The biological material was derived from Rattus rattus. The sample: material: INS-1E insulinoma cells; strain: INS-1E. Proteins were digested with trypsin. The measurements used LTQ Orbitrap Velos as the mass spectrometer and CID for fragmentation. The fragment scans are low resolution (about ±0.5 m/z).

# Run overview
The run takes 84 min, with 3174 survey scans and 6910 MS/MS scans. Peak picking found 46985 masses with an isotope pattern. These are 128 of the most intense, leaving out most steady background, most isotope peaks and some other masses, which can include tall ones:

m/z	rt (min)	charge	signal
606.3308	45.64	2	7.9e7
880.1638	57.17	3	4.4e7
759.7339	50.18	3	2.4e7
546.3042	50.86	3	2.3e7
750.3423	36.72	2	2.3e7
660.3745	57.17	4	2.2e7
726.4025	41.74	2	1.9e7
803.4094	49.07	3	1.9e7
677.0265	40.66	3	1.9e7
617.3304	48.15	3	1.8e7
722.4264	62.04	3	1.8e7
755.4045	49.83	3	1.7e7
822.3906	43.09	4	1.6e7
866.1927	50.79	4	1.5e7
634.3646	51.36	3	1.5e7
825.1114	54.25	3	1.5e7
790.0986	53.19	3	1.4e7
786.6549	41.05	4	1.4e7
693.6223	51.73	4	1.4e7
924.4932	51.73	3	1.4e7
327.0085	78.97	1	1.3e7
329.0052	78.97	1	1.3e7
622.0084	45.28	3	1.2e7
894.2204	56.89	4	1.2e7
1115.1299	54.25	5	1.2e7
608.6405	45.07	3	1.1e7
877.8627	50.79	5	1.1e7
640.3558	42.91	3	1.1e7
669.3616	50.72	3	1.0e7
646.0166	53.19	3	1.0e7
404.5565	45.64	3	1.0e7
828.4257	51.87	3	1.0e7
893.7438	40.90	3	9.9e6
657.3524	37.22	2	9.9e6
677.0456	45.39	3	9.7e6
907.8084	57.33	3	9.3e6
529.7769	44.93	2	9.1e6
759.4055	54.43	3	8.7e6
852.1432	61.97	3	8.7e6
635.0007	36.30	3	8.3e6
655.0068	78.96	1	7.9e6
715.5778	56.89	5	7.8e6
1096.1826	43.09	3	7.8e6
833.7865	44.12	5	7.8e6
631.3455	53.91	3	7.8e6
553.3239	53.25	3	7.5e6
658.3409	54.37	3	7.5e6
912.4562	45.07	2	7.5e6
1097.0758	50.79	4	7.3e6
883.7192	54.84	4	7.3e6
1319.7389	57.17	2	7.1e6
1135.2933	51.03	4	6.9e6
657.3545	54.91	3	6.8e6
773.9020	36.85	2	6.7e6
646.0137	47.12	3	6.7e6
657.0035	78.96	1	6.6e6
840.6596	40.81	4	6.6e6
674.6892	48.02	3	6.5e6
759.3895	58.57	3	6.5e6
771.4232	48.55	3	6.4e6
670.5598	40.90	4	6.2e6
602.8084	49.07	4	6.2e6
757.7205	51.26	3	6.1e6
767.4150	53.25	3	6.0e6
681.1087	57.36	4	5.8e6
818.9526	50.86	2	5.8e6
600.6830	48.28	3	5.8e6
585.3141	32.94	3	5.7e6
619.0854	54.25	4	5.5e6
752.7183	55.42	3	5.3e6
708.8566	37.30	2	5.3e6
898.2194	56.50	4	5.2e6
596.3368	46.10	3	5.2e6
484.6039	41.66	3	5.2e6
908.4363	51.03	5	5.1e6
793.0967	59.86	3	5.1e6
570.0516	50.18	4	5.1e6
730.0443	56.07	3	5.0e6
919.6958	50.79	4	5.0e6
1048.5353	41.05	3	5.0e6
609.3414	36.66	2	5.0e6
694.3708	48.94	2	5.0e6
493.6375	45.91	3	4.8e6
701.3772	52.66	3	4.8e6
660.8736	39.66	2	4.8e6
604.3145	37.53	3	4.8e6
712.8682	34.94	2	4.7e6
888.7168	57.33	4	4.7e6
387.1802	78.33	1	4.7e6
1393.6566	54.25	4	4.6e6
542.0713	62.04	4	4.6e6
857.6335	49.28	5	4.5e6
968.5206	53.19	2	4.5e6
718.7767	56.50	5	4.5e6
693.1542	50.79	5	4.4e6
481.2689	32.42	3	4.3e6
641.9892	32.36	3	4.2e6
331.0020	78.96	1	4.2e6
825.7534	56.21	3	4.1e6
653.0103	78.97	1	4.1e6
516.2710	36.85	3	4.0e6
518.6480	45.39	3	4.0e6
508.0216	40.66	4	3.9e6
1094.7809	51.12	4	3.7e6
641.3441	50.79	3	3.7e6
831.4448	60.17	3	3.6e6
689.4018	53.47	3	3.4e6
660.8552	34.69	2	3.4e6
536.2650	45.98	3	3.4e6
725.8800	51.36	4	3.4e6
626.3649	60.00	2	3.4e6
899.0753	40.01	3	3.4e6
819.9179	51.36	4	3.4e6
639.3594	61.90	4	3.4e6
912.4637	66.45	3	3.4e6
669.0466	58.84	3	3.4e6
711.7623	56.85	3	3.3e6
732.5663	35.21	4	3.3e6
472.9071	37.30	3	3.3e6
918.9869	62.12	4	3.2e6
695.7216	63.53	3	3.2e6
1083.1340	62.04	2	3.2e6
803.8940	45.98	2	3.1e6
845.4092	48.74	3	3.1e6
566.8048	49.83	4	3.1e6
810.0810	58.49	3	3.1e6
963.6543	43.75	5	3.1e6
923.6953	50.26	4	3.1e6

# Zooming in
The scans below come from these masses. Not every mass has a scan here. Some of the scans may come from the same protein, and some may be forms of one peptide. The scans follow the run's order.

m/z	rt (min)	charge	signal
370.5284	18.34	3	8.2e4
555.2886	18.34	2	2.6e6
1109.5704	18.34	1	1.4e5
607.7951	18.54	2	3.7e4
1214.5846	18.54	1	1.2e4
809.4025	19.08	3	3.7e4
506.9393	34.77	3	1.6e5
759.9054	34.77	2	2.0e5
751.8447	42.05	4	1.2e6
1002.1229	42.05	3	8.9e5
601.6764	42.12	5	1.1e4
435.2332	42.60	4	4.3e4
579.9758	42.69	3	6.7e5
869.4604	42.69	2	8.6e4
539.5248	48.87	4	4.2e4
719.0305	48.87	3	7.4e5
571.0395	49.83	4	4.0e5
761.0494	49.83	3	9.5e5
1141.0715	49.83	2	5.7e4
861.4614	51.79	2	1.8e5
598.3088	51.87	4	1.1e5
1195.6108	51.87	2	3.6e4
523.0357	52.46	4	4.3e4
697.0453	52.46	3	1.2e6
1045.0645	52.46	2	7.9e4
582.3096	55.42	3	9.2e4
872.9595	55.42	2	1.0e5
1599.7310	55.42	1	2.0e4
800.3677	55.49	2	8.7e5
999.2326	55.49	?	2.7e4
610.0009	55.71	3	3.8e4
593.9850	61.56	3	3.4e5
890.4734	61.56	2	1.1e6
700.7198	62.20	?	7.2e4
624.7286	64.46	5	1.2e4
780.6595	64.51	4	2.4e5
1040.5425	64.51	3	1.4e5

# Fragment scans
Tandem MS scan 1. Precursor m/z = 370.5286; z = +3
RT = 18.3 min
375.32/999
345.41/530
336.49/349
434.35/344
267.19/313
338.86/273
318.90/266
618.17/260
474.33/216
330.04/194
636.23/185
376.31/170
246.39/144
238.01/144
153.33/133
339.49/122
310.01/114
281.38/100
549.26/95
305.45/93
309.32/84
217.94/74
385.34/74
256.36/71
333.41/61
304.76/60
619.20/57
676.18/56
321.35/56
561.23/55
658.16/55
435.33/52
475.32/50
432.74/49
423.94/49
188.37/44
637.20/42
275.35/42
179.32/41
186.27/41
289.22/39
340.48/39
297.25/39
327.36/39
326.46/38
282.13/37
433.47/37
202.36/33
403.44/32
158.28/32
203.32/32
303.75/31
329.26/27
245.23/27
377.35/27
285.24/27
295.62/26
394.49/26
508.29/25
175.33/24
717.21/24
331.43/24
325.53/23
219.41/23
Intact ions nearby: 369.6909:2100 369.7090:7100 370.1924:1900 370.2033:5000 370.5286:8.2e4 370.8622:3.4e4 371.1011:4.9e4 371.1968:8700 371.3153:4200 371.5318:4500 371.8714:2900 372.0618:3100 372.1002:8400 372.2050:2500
Peptide: (itraq8)-EDSVEAR
Certainty: very strong
Source protein: Chromogranin-A (Chga, P10354, Rattus norvegicus)
Interpreted peaks: 175.33 = y1, 246.39 = y2, 375.32 = y3, 474.33 = y4, 238.01 = y4++, 281.38 = y5++, 338.86 = y6++, 434.35 = b1, 549.26 = b2, 636.23 = b3, 318.90 = b3++, 376.31 = y3 iso1, 435.33 = b1 iso1, 475.32 = y4 iso1, 637.20 = b3 iso1

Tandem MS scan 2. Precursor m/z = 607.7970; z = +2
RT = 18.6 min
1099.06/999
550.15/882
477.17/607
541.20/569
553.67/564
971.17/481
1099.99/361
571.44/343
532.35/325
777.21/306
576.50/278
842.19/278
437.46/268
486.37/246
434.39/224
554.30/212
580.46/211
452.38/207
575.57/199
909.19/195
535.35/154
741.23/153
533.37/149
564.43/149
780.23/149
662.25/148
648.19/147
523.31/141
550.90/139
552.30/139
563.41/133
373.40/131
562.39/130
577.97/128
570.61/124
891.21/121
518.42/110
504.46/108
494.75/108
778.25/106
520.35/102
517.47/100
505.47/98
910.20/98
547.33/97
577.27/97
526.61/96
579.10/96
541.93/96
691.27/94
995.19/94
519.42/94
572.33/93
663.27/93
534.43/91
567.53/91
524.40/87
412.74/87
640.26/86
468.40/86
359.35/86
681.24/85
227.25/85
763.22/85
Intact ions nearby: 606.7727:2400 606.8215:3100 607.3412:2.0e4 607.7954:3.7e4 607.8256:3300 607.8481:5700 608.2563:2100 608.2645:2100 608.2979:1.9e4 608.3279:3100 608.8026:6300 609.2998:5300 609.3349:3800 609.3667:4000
Peptide: (itraq8)-M(ox)TSTTEQP
Certainty: very strong
Source protein: Neurabin-1 (Ppp1r9a, O35867, Rattus norvegicus)
Interpreted peaks: 662.25 = y6, 763.22 = y7, 452.38 = b1, 640.26 = b3, 741.23 = b4, 535.35 = b2-H2O

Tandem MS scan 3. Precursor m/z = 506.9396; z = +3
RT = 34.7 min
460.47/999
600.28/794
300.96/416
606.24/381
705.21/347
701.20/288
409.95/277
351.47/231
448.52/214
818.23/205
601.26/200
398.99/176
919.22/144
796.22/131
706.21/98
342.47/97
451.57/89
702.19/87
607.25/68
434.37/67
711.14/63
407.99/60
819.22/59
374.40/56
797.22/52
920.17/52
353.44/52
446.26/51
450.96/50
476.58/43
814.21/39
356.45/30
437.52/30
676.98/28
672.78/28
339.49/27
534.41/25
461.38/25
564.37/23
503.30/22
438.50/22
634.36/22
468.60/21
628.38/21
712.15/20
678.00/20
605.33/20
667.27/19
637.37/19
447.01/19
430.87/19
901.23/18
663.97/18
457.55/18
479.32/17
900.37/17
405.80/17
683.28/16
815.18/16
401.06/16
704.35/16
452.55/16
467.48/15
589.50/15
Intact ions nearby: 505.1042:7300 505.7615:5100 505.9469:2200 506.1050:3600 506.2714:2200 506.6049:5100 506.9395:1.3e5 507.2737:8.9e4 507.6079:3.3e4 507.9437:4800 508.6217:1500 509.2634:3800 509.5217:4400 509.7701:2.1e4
Peptide: (itraq8)-EGDVLTPEQAR
Certainty: very strong
Source protein: Ribosome assembly factor mrt4 (Mrto4, A6ITL7, Rattus norvegicus)
Interpreted peaks: 503.30 = y4, 600.28 = y5, 300.96 = y5++, 701.20 = y6, 351.47 = y6++, 814.21 = y7, 606.24 = b3, 705.21 = b4, 818.23 = b5, 409.95 = b5++, 919.22 = b6, 460.47 = b6++, 672.78 = b10++, 342.47 = y6-H2O++ or y6-NH3++, 601.26 = y5 iso1, 607.25 = b3 iso1, 702.19 = y6 iso1, 706.21 = b4 iso1, 815.18 = y7 iso1, 819.22 = b5 iso1, 920.17 = b6 iso1

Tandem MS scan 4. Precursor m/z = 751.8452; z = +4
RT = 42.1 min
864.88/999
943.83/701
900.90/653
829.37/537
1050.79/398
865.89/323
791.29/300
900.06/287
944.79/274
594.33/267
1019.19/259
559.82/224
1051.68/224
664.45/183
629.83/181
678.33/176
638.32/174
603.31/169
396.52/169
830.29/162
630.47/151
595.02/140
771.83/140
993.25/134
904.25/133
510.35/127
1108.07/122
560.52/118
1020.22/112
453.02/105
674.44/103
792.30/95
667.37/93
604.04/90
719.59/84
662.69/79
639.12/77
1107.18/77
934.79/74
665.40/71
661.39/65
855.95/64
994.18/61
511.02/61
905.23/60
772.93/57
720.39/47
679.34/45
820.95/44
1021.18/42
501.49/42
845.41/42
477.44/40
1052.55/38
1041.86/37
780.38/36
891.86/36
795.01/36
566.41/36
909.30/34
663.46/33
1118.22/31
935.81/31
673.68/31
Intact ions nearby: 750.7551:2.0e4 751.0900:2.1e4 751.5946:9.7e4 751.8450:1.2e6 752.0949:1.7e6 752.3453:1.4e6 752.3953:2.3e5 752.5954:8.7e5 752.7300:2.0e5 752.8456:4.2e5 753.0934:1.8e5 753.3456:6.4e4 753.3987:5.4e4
Peptide: (itraq8)-TASNIIDVSAADSQGM(ox)EQHEYM(ox)DR
Certainty: very strong
Source protein: Ragulator complex protein LAMTOR1 (Lamtor1, Q6P791, Rattus norvegicus)
Interpreted peaks: 771.83 = y12++, 829.37 = y13++, 864.88 = y14++, 900.06 = y15++, 943.83 = y16++, 993.25 = y17++, 1050.79 = y18++, 1107.18 = y19++, 678.33 = b4, 791.29 = b5, 904.25 = b6, 1019.19 = b7, 679.34 = b4 iso1, 792.30 = b5 iso1, 905.23 = b6 iso1, 1020.22 = b7 iso1

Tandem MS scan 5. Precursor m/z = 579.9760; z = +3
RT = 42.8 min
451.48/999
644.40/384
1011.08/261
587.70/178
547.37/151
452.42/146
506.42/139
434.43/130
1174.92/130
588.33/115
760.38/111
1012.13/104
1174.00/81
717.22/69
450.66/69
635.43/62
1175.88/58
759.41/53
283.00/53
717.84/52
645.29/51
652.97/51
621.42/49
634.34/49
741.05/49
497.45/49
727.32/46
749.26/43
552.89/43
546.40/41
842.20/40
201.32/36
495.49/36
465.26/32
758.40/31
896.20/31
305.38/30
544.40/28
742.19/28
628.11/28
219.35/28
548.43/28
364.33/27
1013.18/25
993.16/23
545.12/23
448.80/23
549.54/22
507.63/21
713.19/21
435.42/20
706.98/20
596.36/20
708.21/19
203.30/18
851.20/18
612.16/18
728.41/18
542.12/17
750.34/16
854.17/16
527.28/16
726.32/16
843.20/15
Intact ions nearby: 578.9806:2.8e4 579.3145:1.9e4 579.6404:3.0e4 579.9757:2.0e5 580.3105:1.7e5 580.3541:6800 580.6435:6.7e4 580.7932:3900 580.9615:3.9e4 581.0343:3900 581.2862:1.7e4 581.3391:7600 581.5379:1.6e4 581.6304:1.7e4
Peptide: (itraq8)-ELSDM(ox)DYLK(itraq8)
Certainty: very strong
Source protein: RNA binding motif protein 19 (Rbm19, A0ABK0LLW4, Rattus norvegicus)
Interpreted peaks: 451.48 = y1, 364.33 = y3++, 495.49 = y5++, 552.89 = y6++, 652.97 = y8++, 434.43 = b1, 547.37 = b2, 634.34 = b3, 448.80 = b5++, 506.42 = b6++, 644.40 = b8++, 635.43 = b8-H2O++, 587.70 = b7++ or y7-H2O++, 435.42 = b1 iso1, 452.42 = y1 iso1, 548.43 = b2 iso1

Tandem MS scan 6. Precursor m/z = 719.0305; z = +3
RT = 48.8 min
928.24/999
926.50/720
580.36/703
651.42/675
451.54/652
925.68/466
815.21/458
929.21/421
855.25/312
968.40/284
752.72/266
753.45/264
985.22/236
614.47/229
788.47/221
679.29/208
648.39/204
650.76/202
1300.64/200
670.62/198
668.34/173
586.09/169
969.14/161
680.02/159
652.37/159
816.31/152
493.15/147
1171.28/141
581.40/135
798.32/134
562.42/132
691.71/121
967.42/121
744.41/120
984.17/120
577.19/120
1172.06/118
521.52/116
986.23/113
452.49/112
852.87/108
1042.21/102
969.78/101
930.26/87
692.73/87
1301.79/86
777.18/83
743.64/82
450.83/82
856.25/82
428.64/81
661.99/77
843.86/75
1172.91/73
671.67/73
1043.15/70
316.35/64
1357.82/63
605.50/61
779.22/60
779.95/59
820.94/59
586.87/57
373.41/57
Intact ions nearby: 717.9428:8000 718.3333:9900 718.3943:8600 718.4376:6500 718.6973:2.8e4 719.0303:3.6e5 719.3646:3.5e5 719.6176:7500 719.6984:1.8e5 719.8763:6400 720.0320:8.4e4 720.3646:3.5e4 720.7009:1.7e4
Peptide: (itraq8)-TDFFIGGEEGM(ox)AEK(itraq8)
Certainty: very strong
Source protein: Nuclear migration protein nudC (Nudc, Q63525, Rattus norvegicus)
Interpreted peaks: 451.54 = y1, 580.36 = y2, 651.42 = y3, 798.32 = y4, 855.25 = y5, 614.47 = y9++, 744.41 = y11++, 668.34 = b3, 815.21 = b4, 928.24 = b5, 1300.64 = b9, 650.76 = b9++, 1357.82 = b10, 679.29 = b10++, 752.72 = b11++, 788.47 = b12++, 852.87 = b13++, 562.42 = y2-H2O, 605.50 = y9-H2O++, 661.99 = y10-H2O++, 779.22 = b12-H2O++, 843.86 = b13-H2O++, 586.09 = y8++ or b8++, 967.42 = y6-NH3 or b6-H2O, 452.49 = y1 iso1, 581.40 = y2 iso1, 652.37 = y3 iso1, 816.31 = b4 iso1, 856.25 = y5 iso1, 929.21 = b5 iso1, 1301.79 = b9 iso1

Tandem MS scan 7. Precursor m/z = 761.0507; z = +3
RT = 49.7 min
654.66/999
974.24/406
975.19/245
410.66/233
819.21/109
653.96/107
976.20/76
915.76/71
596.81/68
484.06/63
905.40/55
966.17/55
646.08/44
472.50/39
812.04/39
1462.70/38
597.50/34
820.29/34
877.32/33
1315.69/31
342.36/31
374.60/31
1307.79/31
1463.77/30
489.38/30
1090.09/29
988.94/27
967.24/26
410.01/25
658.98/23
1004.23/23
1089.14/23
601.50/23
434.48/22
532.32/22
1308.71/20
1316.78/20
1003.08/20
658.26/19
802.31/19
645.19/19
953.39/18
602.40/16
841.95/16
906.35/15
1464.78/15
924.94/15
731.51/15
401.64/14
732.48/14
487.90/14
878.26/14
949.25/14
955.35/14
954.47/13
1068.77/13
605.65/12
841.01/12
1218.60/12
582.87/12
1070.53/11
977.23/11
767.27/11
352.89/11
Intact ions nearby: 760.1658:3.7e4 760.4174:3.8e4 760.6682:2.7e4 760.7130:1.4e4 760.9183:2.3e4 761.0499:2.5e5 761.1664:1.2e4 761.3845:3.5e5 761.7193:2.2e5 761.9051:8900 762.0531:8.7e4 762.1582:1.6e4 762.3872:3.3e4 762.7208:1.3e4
Peptide: (itraq8)-ERNDFPEDPEFEVVVR
Certainty: very strong
Source protein: Phosphatidylinositol 4-kinase type 2-alpha (Pi4k2a, Q99M64, Rattus norvegicus)
Interpreted peaks: 374.60 = y6++, 877.32 = y7, 974.24 = y8, 1315.69 = y11, 1462.70 = y12, 819.21 = b4, 410.66 = b4++, 532.32 = b6++, 596.81 = b7++, 654.66 = b8++, 905.40 = b12++, 820.29 = b4 iso1, 878.26 = y7 iso1, 975.19 = y8 iso1, 1316.78 = y11 iso1, 1463.77 = y12 iso1

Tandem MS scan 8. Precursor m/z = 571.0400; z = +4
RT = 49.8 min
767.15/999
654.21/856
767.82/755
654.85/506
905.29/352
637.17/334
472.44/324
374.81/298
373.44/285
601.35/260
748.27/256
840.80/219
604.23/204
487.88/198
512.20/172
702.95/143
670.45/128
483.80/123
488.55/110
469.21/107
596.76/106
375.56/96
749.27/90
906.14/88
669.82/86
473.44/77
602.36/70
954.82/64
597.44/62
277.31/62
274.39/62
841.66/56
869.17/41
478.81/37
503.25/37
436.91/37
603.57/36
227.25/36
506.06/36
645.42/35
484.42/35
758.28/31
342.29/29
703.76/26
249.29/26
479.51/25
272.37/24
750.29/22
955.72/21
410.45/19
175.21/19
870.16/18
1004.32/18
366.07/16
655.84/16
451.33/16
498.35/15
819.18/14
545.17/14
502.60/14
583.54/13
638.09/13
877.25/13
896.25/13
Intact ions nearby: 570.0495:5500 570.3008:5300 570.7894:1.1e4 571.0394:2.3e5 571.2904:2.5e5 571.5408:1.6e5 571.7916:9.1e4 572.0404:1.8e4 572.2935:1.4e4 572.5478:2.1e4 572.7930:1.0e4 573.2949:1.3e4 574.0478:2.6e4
Same neutral mass as scan 7, in a different charge state and at about the same time. Shared peaks include that scan's b7++, b8++, b12++ and y6++.
Peptide: (itraq8)-ERNDFPEDPEFEVVVR
Certainty: very strong
Source protein: Phosphatidylinositol 4-kinase type 2-alpha (Pi4k2a, Q99M64, Rattus norvegicus)
Interpreted peaks: 274.39 = y2, 373.44 = y3, 472.44 = y4, 601.35 = y5, 748.27 = y6, 374.81 = y6++, 487.88 = y8++, 483.80 = b5++, 596.76 = b7++, 654.21 = b8++, 702.95 = b9++, 767.15 = b10++, 840.80 = b11++, 905.29 = b12++, 478.81 = y8-H2O++, 645.42 = b8-H2O++, 473.44 = y4 iso1, 602.36 = y5 iso1, 749.27 = y6 iso1

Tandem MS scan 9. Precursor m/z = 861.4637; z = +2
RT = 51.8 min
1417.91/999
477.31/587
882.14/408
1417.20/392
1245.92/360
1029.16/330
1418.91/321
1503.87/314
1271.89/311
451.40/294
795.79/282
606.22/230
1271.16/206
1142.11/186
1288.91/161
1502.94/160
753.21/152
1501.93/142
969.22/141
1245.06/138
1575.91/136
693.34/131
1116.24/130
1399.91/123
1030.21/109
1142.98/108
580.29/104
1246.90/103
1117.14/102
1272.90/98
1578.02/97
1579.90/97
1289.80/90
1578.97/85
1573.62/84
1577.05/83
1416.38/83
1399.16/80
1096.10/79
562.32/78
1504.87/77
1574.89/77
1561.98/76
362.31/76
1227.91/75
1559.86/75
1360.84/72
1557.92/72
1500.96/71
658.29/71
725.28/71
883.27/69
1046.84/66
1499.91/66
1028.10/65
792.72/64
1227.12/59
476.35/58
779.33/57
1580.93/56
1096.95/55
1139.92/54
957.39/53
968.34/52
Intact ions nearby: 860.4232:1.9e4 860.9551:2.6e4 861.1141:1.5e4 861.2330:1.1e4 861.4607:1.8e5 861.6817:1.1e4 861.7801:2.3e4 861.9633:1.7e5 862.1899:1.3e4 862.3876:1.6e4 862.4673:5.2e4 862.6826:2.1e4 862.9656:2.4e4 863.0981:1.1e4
Peptide: (itraq8)-GDEFEFLEK(itraq8)
Certainty: very strong
Source protein: E3 ubiquitin/ISG15 ligase TRIM25 (Trim25, Q6P7B3, Rattus norvegicus)
Interpreted peaks: 451.40 = y1, 580.29 = y2, 693.34 = y3, 969.22 = y5, 1116.24 = y6, 1245.92 = y7, 362.31 = b1, 477.31 = b2, 606.22 = b3, 753.21 = b4, 882.14 = b5, 1029.16 = b6, 562.32 = y2-H2O, 725.28 = a4, 883.27 = b5 iso1, 1030.21 = b6 iso1, 1117.14 = y6 iso1, 1246.90 = y7 iso1

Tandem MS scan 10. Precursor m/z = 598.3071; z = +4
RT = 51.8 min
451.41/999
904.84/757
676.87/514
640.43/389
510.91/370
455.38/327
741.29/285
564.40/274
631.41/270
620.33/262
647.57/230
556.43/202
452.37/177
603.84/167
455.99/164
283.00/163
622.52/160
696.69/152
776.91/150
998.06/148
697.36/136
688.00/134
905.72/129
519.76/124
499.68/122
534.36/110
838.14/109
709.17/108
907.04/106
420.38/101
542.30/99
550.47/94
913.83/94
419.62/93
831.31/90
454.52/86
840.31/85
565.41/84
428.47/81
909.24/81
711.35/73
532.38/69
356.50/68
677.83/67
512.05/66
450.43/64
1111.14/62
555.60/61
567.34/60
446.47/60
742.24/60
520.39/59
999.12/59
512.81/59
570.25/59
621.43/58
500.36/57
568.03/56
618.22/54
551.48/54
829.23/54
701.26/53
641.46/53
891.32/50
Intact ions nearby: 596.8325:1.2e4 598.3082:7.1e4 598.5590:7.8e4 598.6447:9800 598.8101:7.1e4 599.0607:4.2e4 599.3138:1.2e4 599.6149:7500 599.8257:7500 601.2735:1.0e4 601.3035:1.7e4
Peptide: (itraq8)-DC(cam)EEC(cam)IQLEPTFIK(itraq8)
Certainty: very strong
Source protein: Stress-induced-phosphoprotein 1 (Stip1, O35814, Rattus norvegicus)
Interpreted peaks: 451.41 = y1, 564.40 = y2, 711.35 = y3, 356.50 = y3++, 455.38 = y5++, 519.76 = y6++, 640.43 = y8++, 697.36 = y9++, 776.91 = y10++, 420.38 = b1, 709.17 = b3, 620.33 = b7++, 676.87 = b8++, 741.29 = b9++, 840.31 = b11++, 913.83 = b12++, 567.34 = y7-H2O++, 904.84 = b12-H2O++, 452.37 = y1 iso1, 565.41 = y2 iso1

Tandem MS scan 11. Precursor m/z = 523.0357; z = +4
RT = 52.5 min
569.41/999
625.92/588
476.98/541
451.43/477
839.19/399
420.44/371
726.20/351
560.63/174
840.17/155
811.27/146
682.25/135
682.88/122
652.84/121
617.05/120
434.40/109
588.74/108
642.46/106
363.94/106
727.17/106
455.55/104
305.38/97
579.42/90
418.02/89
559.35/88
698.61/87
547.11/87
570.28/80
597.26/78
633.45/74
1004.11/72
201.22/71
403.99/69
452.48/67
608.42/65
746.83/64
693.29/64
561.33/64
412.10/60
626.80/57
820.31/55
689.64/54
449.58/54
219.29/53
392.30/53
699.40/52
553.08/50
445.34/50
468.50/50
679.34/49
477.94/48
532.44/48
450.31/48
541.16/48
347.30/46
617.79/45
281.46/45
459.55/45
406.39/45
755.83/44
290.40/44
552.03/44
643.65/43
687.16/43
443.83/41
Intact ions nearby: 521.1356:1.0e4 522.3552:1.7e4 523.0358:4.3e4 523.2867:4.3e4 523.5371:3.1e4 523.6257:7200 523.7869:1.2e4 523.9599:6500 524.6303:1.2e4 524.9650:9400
Peptide: (itraq8)-EYELLSDELNQK(itraq8)
Certainty: very strong
Source protein: Kinesin-1 heavy chain (Kif5b, Q2PQA9, Rattus norvegicus)
Interpreted peaks: 451.43 = y1, 579.42 = y2, 625.92 = y8++, 682.25 = y9++, 597.26 = b2, 726.20 = b3, 363.94 = b3++, 839.19 = b4, 420.44 = b4++, 476.98 = b5++, 642.46 = b8++, 617.05 = y8-H2O++, 406.39 = a1, 434.40 = b1 or y1-NH3, 569.41 = a2 or y7++, 452.48 = y1 iso1, 727.17 = b3 iso1, 840.17 = b4 iso1

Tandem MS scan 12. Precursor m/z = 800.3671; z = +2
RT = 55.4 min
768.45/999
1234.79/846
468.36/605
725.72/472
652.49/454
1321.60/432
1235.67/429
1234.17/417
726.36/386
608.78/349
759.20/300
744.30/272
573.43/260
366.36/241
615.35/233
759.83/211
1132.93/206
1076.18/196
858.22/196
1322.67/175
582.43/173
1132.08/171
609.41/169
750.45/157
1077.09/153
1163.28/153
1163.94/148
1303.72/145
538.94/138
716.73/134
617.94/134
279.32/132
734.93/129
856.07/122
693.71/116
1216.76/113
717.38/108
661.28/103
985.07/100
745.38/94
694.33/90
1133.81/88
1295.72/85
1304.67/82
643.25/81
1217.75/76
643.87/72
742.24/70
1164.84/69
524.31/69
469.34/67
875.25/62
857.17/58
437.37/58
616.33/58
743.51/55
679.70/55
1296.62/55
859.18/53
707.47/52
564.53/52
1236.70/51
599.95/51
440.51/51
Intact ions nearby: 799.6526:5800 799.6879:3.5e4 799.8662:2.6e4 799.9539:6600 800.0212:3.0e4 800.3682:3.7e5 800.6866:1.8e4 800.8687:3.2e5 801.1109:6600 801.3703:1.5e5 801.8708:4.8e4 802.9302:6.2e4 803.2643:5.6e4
Peptide: (itraq8)-YFENW(diox)SASM(ox)I
Certainty: strong
Source protein: Cytochrome c oxidase subunit 2 (Mt-co2, P00406, Rattus norvegicus)
Interpreted peaks: 279.32 = y2, 366.36 = y3, 437.37 = y4, 524.31 = y5, 742.24 = y6, 468.36 = b1, 615.35 = b2, 744.30 = b3, 858.22 = b4, 1234.79 = b7, 1321.60 = b8, 726.36 = b3-H2O, 1303.72 = b8-H2O, 440.51 = a1, 469.34 = b1 iso1, 616.33 = b2 iso1, 745.38 = b3 iso1, 859.18 = b4 iso1, 1235.67 = b7 iso1, 1304.67 = b8-H2O iso1, 1322.67 = b8 iso1

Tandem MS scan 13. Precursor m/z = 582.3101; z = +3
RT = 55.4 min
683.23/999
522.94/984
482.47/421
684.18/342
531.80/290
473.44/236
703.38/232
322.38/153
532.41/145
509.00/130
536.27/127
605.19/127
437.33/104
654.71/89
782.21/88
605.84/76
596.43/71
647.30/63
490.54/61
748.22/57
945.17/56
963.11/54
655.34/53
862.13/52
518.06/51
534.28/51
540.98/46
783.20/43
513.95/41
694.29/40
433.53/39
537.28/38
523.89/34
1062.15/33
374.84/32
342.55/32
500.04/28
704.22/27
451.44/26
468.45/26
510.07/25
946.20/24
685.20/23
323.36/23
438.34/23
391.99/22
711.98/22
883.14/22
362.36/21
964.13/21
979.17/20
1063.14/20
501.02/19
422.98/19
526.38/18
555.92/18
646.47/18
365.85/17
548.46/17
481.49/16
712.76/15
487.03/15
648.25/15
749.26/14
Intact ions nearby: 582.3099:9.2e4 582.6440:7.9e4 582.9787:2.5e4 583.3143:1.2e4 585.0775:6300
Peptide: (itraq8)-GGDLTNTVFVDFR
Certainty: very strong
Source protein: Sodium/calcium exchanger 1 (Slc8a1, Q01728, Rattus norvegicus)
Interpreted peaks: 322.38 = y2, 437.33 = y3, 536.27 = y4, 683.23 = y5, 782.21 = y6, 534.28 = b3, 647.30 = b4, 748.22 = b5, 482.47 = b7++, 531.80 = b8++, 605.19 = b9++, 473.44 = b7-H2O++, 522.94 = b8-H2O++, 703.38 = b11-H2O++, 654.71 = b10++ or y11-H2O++, 438.34 = y3 iso1, 537.28 = y4 iso1, 648.25 = b4 iso1, 684.18 = y5 iso1, 749.26 = b5 iso1, 783.20 = y6 iso1

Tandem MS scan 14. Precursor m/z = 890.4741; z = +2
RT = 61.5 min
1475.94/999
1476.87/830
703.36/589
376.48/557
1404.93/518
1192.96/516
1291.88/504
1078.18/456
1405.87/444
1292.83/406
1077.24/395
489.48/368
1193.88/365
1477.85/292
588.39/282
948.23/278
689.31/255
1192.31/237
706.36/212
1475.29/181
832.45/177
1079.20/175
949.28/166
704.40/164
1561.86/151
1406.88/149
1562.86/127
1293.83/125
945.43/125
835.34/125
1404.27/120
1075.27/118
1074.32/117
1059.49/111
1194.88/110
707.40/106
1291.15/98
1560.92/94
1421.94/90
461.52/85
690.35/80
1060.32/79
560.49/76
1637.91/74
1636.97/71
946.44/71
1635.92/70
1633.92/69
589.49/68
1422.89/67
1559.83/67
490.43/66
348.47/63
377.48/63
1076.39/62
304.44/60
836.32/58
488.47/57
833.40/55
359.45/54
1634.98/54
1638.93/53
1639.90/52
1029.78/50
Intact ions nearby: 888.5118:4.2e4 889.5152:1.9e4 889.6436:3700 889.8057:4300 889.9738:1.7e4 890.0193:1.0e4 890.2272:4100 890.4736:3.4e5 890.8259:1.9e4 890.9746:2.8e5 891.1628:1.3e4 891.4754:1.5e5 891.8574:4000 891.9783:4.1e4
Peptide: (itraq8)-ALVDELEW(diox)EIAR
Certainty: strong
Source protein: Canopy FGF signaling regulator 2 (Cnpy2, F7F9V5, Rattus norvegicus)
Interpreted peaks: 359.45 = y3, 488.47 = y4, 706.36 = y5, 835.34 = y6, 948.23 = y7, 1077.24 = y8, 1192.31 = y9, 1291.88 = y10, 1404.93 = y11, 376.48 = b1, 489.48 = b2, 588.39 = b3, 703.36 = b4, 832.45 = b5, 945.43 = b6, 1421.94 = b9, 689.31 = y5-NH3, 1059.49 = y8-H2O, 348.47 = a1, 461.52 = a2, 560.49 = a3, 377.48 = b1 iso1, 490.43 = b2 iso1, 589.49 = b3 iso1, 690.35 = y5-NH3 iso1, 704.40 = b4 iso1, 707.40 = y5 iso1, 833.40 = b5 iso1, 836.32 = y6 iso1, 946.44 = b6 iso1, 949.28 = y7 iso1, 1060.32 = y8-H2O iso1, 1292.83 = y10 iso1, 1405.87 = y11 iso1, 1422.89 = b9 iso1

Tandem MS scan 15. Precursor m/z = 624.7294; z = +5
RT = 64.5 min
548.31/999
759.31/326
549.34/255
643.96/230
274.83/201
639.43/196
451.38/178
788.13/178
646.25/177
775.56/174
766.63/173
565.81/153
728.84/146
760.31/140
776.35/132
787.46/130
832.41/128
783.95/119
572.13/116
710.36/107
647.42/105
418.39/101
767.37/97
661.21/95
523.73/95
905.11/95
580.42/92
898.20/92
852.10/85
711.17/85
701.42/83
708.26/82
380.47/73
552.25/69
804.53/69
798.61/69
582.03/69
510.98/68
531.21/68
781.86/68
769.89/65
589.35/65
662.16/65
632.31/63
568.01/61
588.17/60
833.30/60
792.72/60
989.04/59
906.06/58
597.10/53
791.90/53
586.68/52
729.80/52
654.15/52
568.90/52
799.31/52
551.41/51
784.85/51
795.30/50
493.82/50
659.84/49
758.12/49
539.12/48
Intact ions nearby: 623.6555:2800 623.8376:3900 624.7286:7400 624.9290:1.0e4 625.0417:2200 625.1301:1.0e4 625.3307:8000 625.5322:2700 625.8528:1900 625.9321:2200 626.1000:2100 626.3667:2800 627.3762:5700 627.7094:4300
Peptide: (itraq8)-LIDLPEDYSSLINQASNFSC(cam)PK(itraq8)
Certainty: strong
Source protein: E3 ubiquitin-protein ligase (Ubr2, D5MTH0, Rattus norvegicus)
Interpreted peaks: 451.38 = y1, 548.31 = y2, 274.83 = y2++, 708.26 = y3, 795.30 = y4, 728.84 = y10++, 418.39 = b1, 646.25 = b3, 759.31 = b4, 832.41 = b12++, 989.04 = b15++, 549.34 = y2 iso1, 760.31 = b4 iso1

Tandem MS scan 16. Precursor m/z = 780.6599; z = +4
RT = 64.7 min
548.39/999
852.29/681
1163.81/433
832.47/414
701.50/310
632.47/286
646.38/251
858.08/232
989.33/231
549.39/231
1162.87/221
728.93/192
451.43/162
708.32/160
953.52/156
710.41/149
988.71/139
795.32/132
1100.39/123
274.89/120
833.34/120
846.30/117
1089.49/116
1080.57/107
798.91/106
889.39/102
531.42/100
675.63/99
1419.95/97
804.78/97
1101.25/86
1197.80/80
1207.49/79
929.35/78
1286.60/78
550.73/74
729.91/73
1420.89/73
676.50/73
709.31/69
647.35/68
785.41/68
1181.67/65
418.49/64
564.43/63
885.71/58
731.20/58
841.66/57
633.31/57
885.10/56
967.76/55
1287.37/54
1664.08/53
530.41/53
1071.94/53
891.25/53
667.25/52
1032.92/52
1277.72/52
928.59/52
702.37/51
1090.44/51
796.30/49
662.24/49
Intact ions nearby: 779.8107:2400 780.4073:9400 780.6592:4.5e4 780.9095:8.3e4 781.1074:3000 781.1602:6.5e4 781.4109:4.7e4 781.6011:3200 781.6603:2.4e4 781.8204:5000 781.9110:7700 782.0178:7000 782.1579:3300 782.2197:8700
Same neutral mass as scan 15, in a different charge state and at about the same time. Shared peaks include that scan's b12++, b15++, y1, y2, y2++, y3, y4 and y10++.
Peptide: (itraq8)-LIDLPEDYSSLINQASNFSC(cam)PK(itraq8)
Certainty: very strong
Source protein: E3 ubiquitin-protein ligase (Ubr2, D5MTH0, Rattus norvegicus)
Interpreted peaks: 451.43 = y1, 548.39 = y2, 274.89 = y2++, 708.32 = y3, 795.32 = y4, 728.93 = y10++, 785.41 = y11++, 885.71 = y13++, 418.49 = b1, 531.42 = b2, 646.38 = b3, 1100.39 = b7, 632.47 = b8++, 1664.08 = b12, 832.47 = b12++, 889.39 = b13++, 953.52 = b14++, 989.33 = b15++, 1089.49 = b17++, 1162.87 = b18++, 530.41 = y2-H2O, 1080.57 = b17-H2O++, 1197.80 = b19-H2O++, 1277.72 = b20-H2O++, 549.39 = y2 iso1, 647.35 = b3 iso1, 709.31 = y3 iso1, 796.30 = y4 iso1, 1101.25 = b7 iso1

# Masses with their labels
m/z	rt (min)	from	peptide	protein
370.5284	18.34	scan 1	(itraq8)-EDSVEAR	Chga
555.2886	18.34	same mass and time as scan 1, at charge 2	(itraq8)-EDSVEAR	Chga
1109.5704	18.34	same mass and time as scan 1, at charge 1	(itraq8)-EDSVEAR	Chga
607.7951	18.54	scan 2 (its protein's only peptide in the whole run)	(itraq8)-M(ox)TSTTEQP	Ppp1r9a (rests on one peptide)
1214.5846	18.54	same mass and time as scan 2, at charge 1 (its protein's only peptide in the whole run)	(itraq8)-M(ox)TSTTEQP	Ppp1r9a (rests on one peptide)
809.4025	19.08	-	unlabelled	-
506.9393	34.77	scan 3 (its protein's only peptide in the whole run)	(itraq8)-EGDVLTPEQAR	Mrto4 (rests on one peptide)
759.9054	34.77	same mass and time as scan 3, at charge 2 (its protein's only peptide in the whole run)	(itraq8)-EGDVLTPEQAR	Mrto4 (rests on one peptide)
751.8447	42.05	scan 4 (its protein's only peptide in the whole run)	(itraq8)-TASNIIDVSAADSQGM(ox)EQHEYM(ox)DR	Lamtor1 (rests on one peptide)
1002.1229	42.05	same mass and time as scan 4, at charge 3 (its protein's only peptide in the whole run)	(itraq8)-TASNIIDVSAADSQGM(ox)EQHEYM(ox)DR	Lamtor1 (rests on one peptide)
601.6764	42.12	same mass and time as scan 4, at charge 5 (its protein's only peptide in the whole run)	(itraq8)-TASNIIDVSAADSQGM(ox)EQHEYM(ox)DR	Lamtor1 (rests on one peptide)
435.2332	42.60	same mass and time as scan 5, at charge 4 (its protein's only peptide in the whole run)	(itraq8)-ELSDM(ox)DYLK(itraq8)	Rbm19 (rests on one peptide)
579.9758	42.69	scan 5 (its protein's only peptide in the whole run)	(itraq8)-ELSDM(ox)DYLK(itraq8)	Rbm19 (rests on one peptide)
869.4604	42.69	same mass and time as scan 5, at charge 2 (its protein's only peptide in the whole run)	(itraq8)-ELSDM(ox)DYLK(itraq8)	Rbm19 (rests on one peptide)
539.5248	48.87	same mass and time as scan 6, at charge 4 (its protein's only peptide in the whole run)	(itraq8)-TDFFIGGEEGM(ox)AEK(itraq8)	Nudc (rests on one peptide)
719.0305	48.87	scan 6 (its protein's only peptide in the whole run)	(itraq8)-TDFFIGGEEGM(ox)AEK(itraq8)	Nudc (rests on one peptide)
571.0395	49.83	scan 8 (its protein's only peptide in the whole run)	(itraq8)-ERNDFPEDPEFEVVVR	Pi4k2a (rests on one peptide)
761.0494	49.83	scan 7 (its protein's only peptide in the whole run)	(itraq8)-ERNDFPEDPEFEVVVR	Pi4k2a (rests on one peptide)
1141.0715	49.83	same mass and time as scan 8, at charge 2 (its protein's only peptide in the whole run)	(itraq8)-ERNDFPEDPEFEVVVR	Pi4k2a (rests on one peptide)
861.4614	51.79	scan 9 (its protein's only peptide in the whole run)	(itraq8)-GDEFEFLEK(itraq8)	Trim25 (rests on one peptide)
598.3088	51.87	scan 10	(itraq8)-DC(cam)EEC(cam)IQLEPTFIK(itraq8)	Stip1
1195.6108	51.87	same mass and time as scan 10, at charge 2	(itraq8)-DC(cam)EEC(cam)IQLEPTFIK(itraq8)	Stip1
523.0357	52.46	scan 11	(itraq8)-EYELLSDELNQK(itraq8)	Kif5b
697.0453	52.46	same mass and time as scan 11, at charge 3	(itraq8)-EYELLSDELNQK(itraq8)	Kif5b
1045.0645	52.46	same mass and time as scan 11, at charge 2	(itraq8)-EYELLSDELNQK(itraq8)	Kif5b
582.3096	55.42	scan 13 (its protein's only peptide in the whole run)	(itraq8)-GGDLTNTVFVDFR	Slc8a1 (rests on one peptide)
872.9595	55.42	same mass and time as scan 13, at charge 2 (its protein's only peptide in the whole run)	(itraq8)-GGDLTNTVFVDFR	Slc8a1 (rests on one peptide)
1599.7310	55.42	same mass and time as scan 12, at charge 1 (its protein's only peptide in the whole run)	(itraq8)-YFENW(diox)SASM(ox)I	Mt-co2 (rests on one peptide)
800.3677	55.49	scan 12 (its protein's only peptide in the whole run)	(itraq8)-YFENW(diox)SASM(ox)I	Mt-co2 (rests on one peptide)
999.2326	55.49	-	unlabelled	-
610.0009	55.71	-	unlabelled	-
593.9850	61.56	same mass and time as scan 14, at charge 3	(itraq8)-ALVDELEW(diox)EIAR	Cnpy2
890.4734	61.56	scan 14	(itraq8)-ALVDELEW(diox)EIAR	Cnpy2
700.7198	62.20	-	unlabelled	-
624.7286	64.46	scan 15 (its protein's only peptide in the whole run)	(itraq8)-LIDLPEDYSSLINQASNFSC(cam)PK(itraq8)	Ubr2 (rests on one peptide)
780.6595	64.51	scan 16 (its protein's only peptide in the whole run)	(itraq8)-LIDLPEDYSSLINQASNFSC(cam)PK(itraq8)	Ubr2 (rests on one peptide)
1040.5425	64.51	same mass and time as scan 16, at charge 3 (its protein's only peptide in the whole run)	(itraq8)-LIDLPEDYSSLINQASNFSC(cam)PK(itraq8)	Ubr2 (rests on one peptide)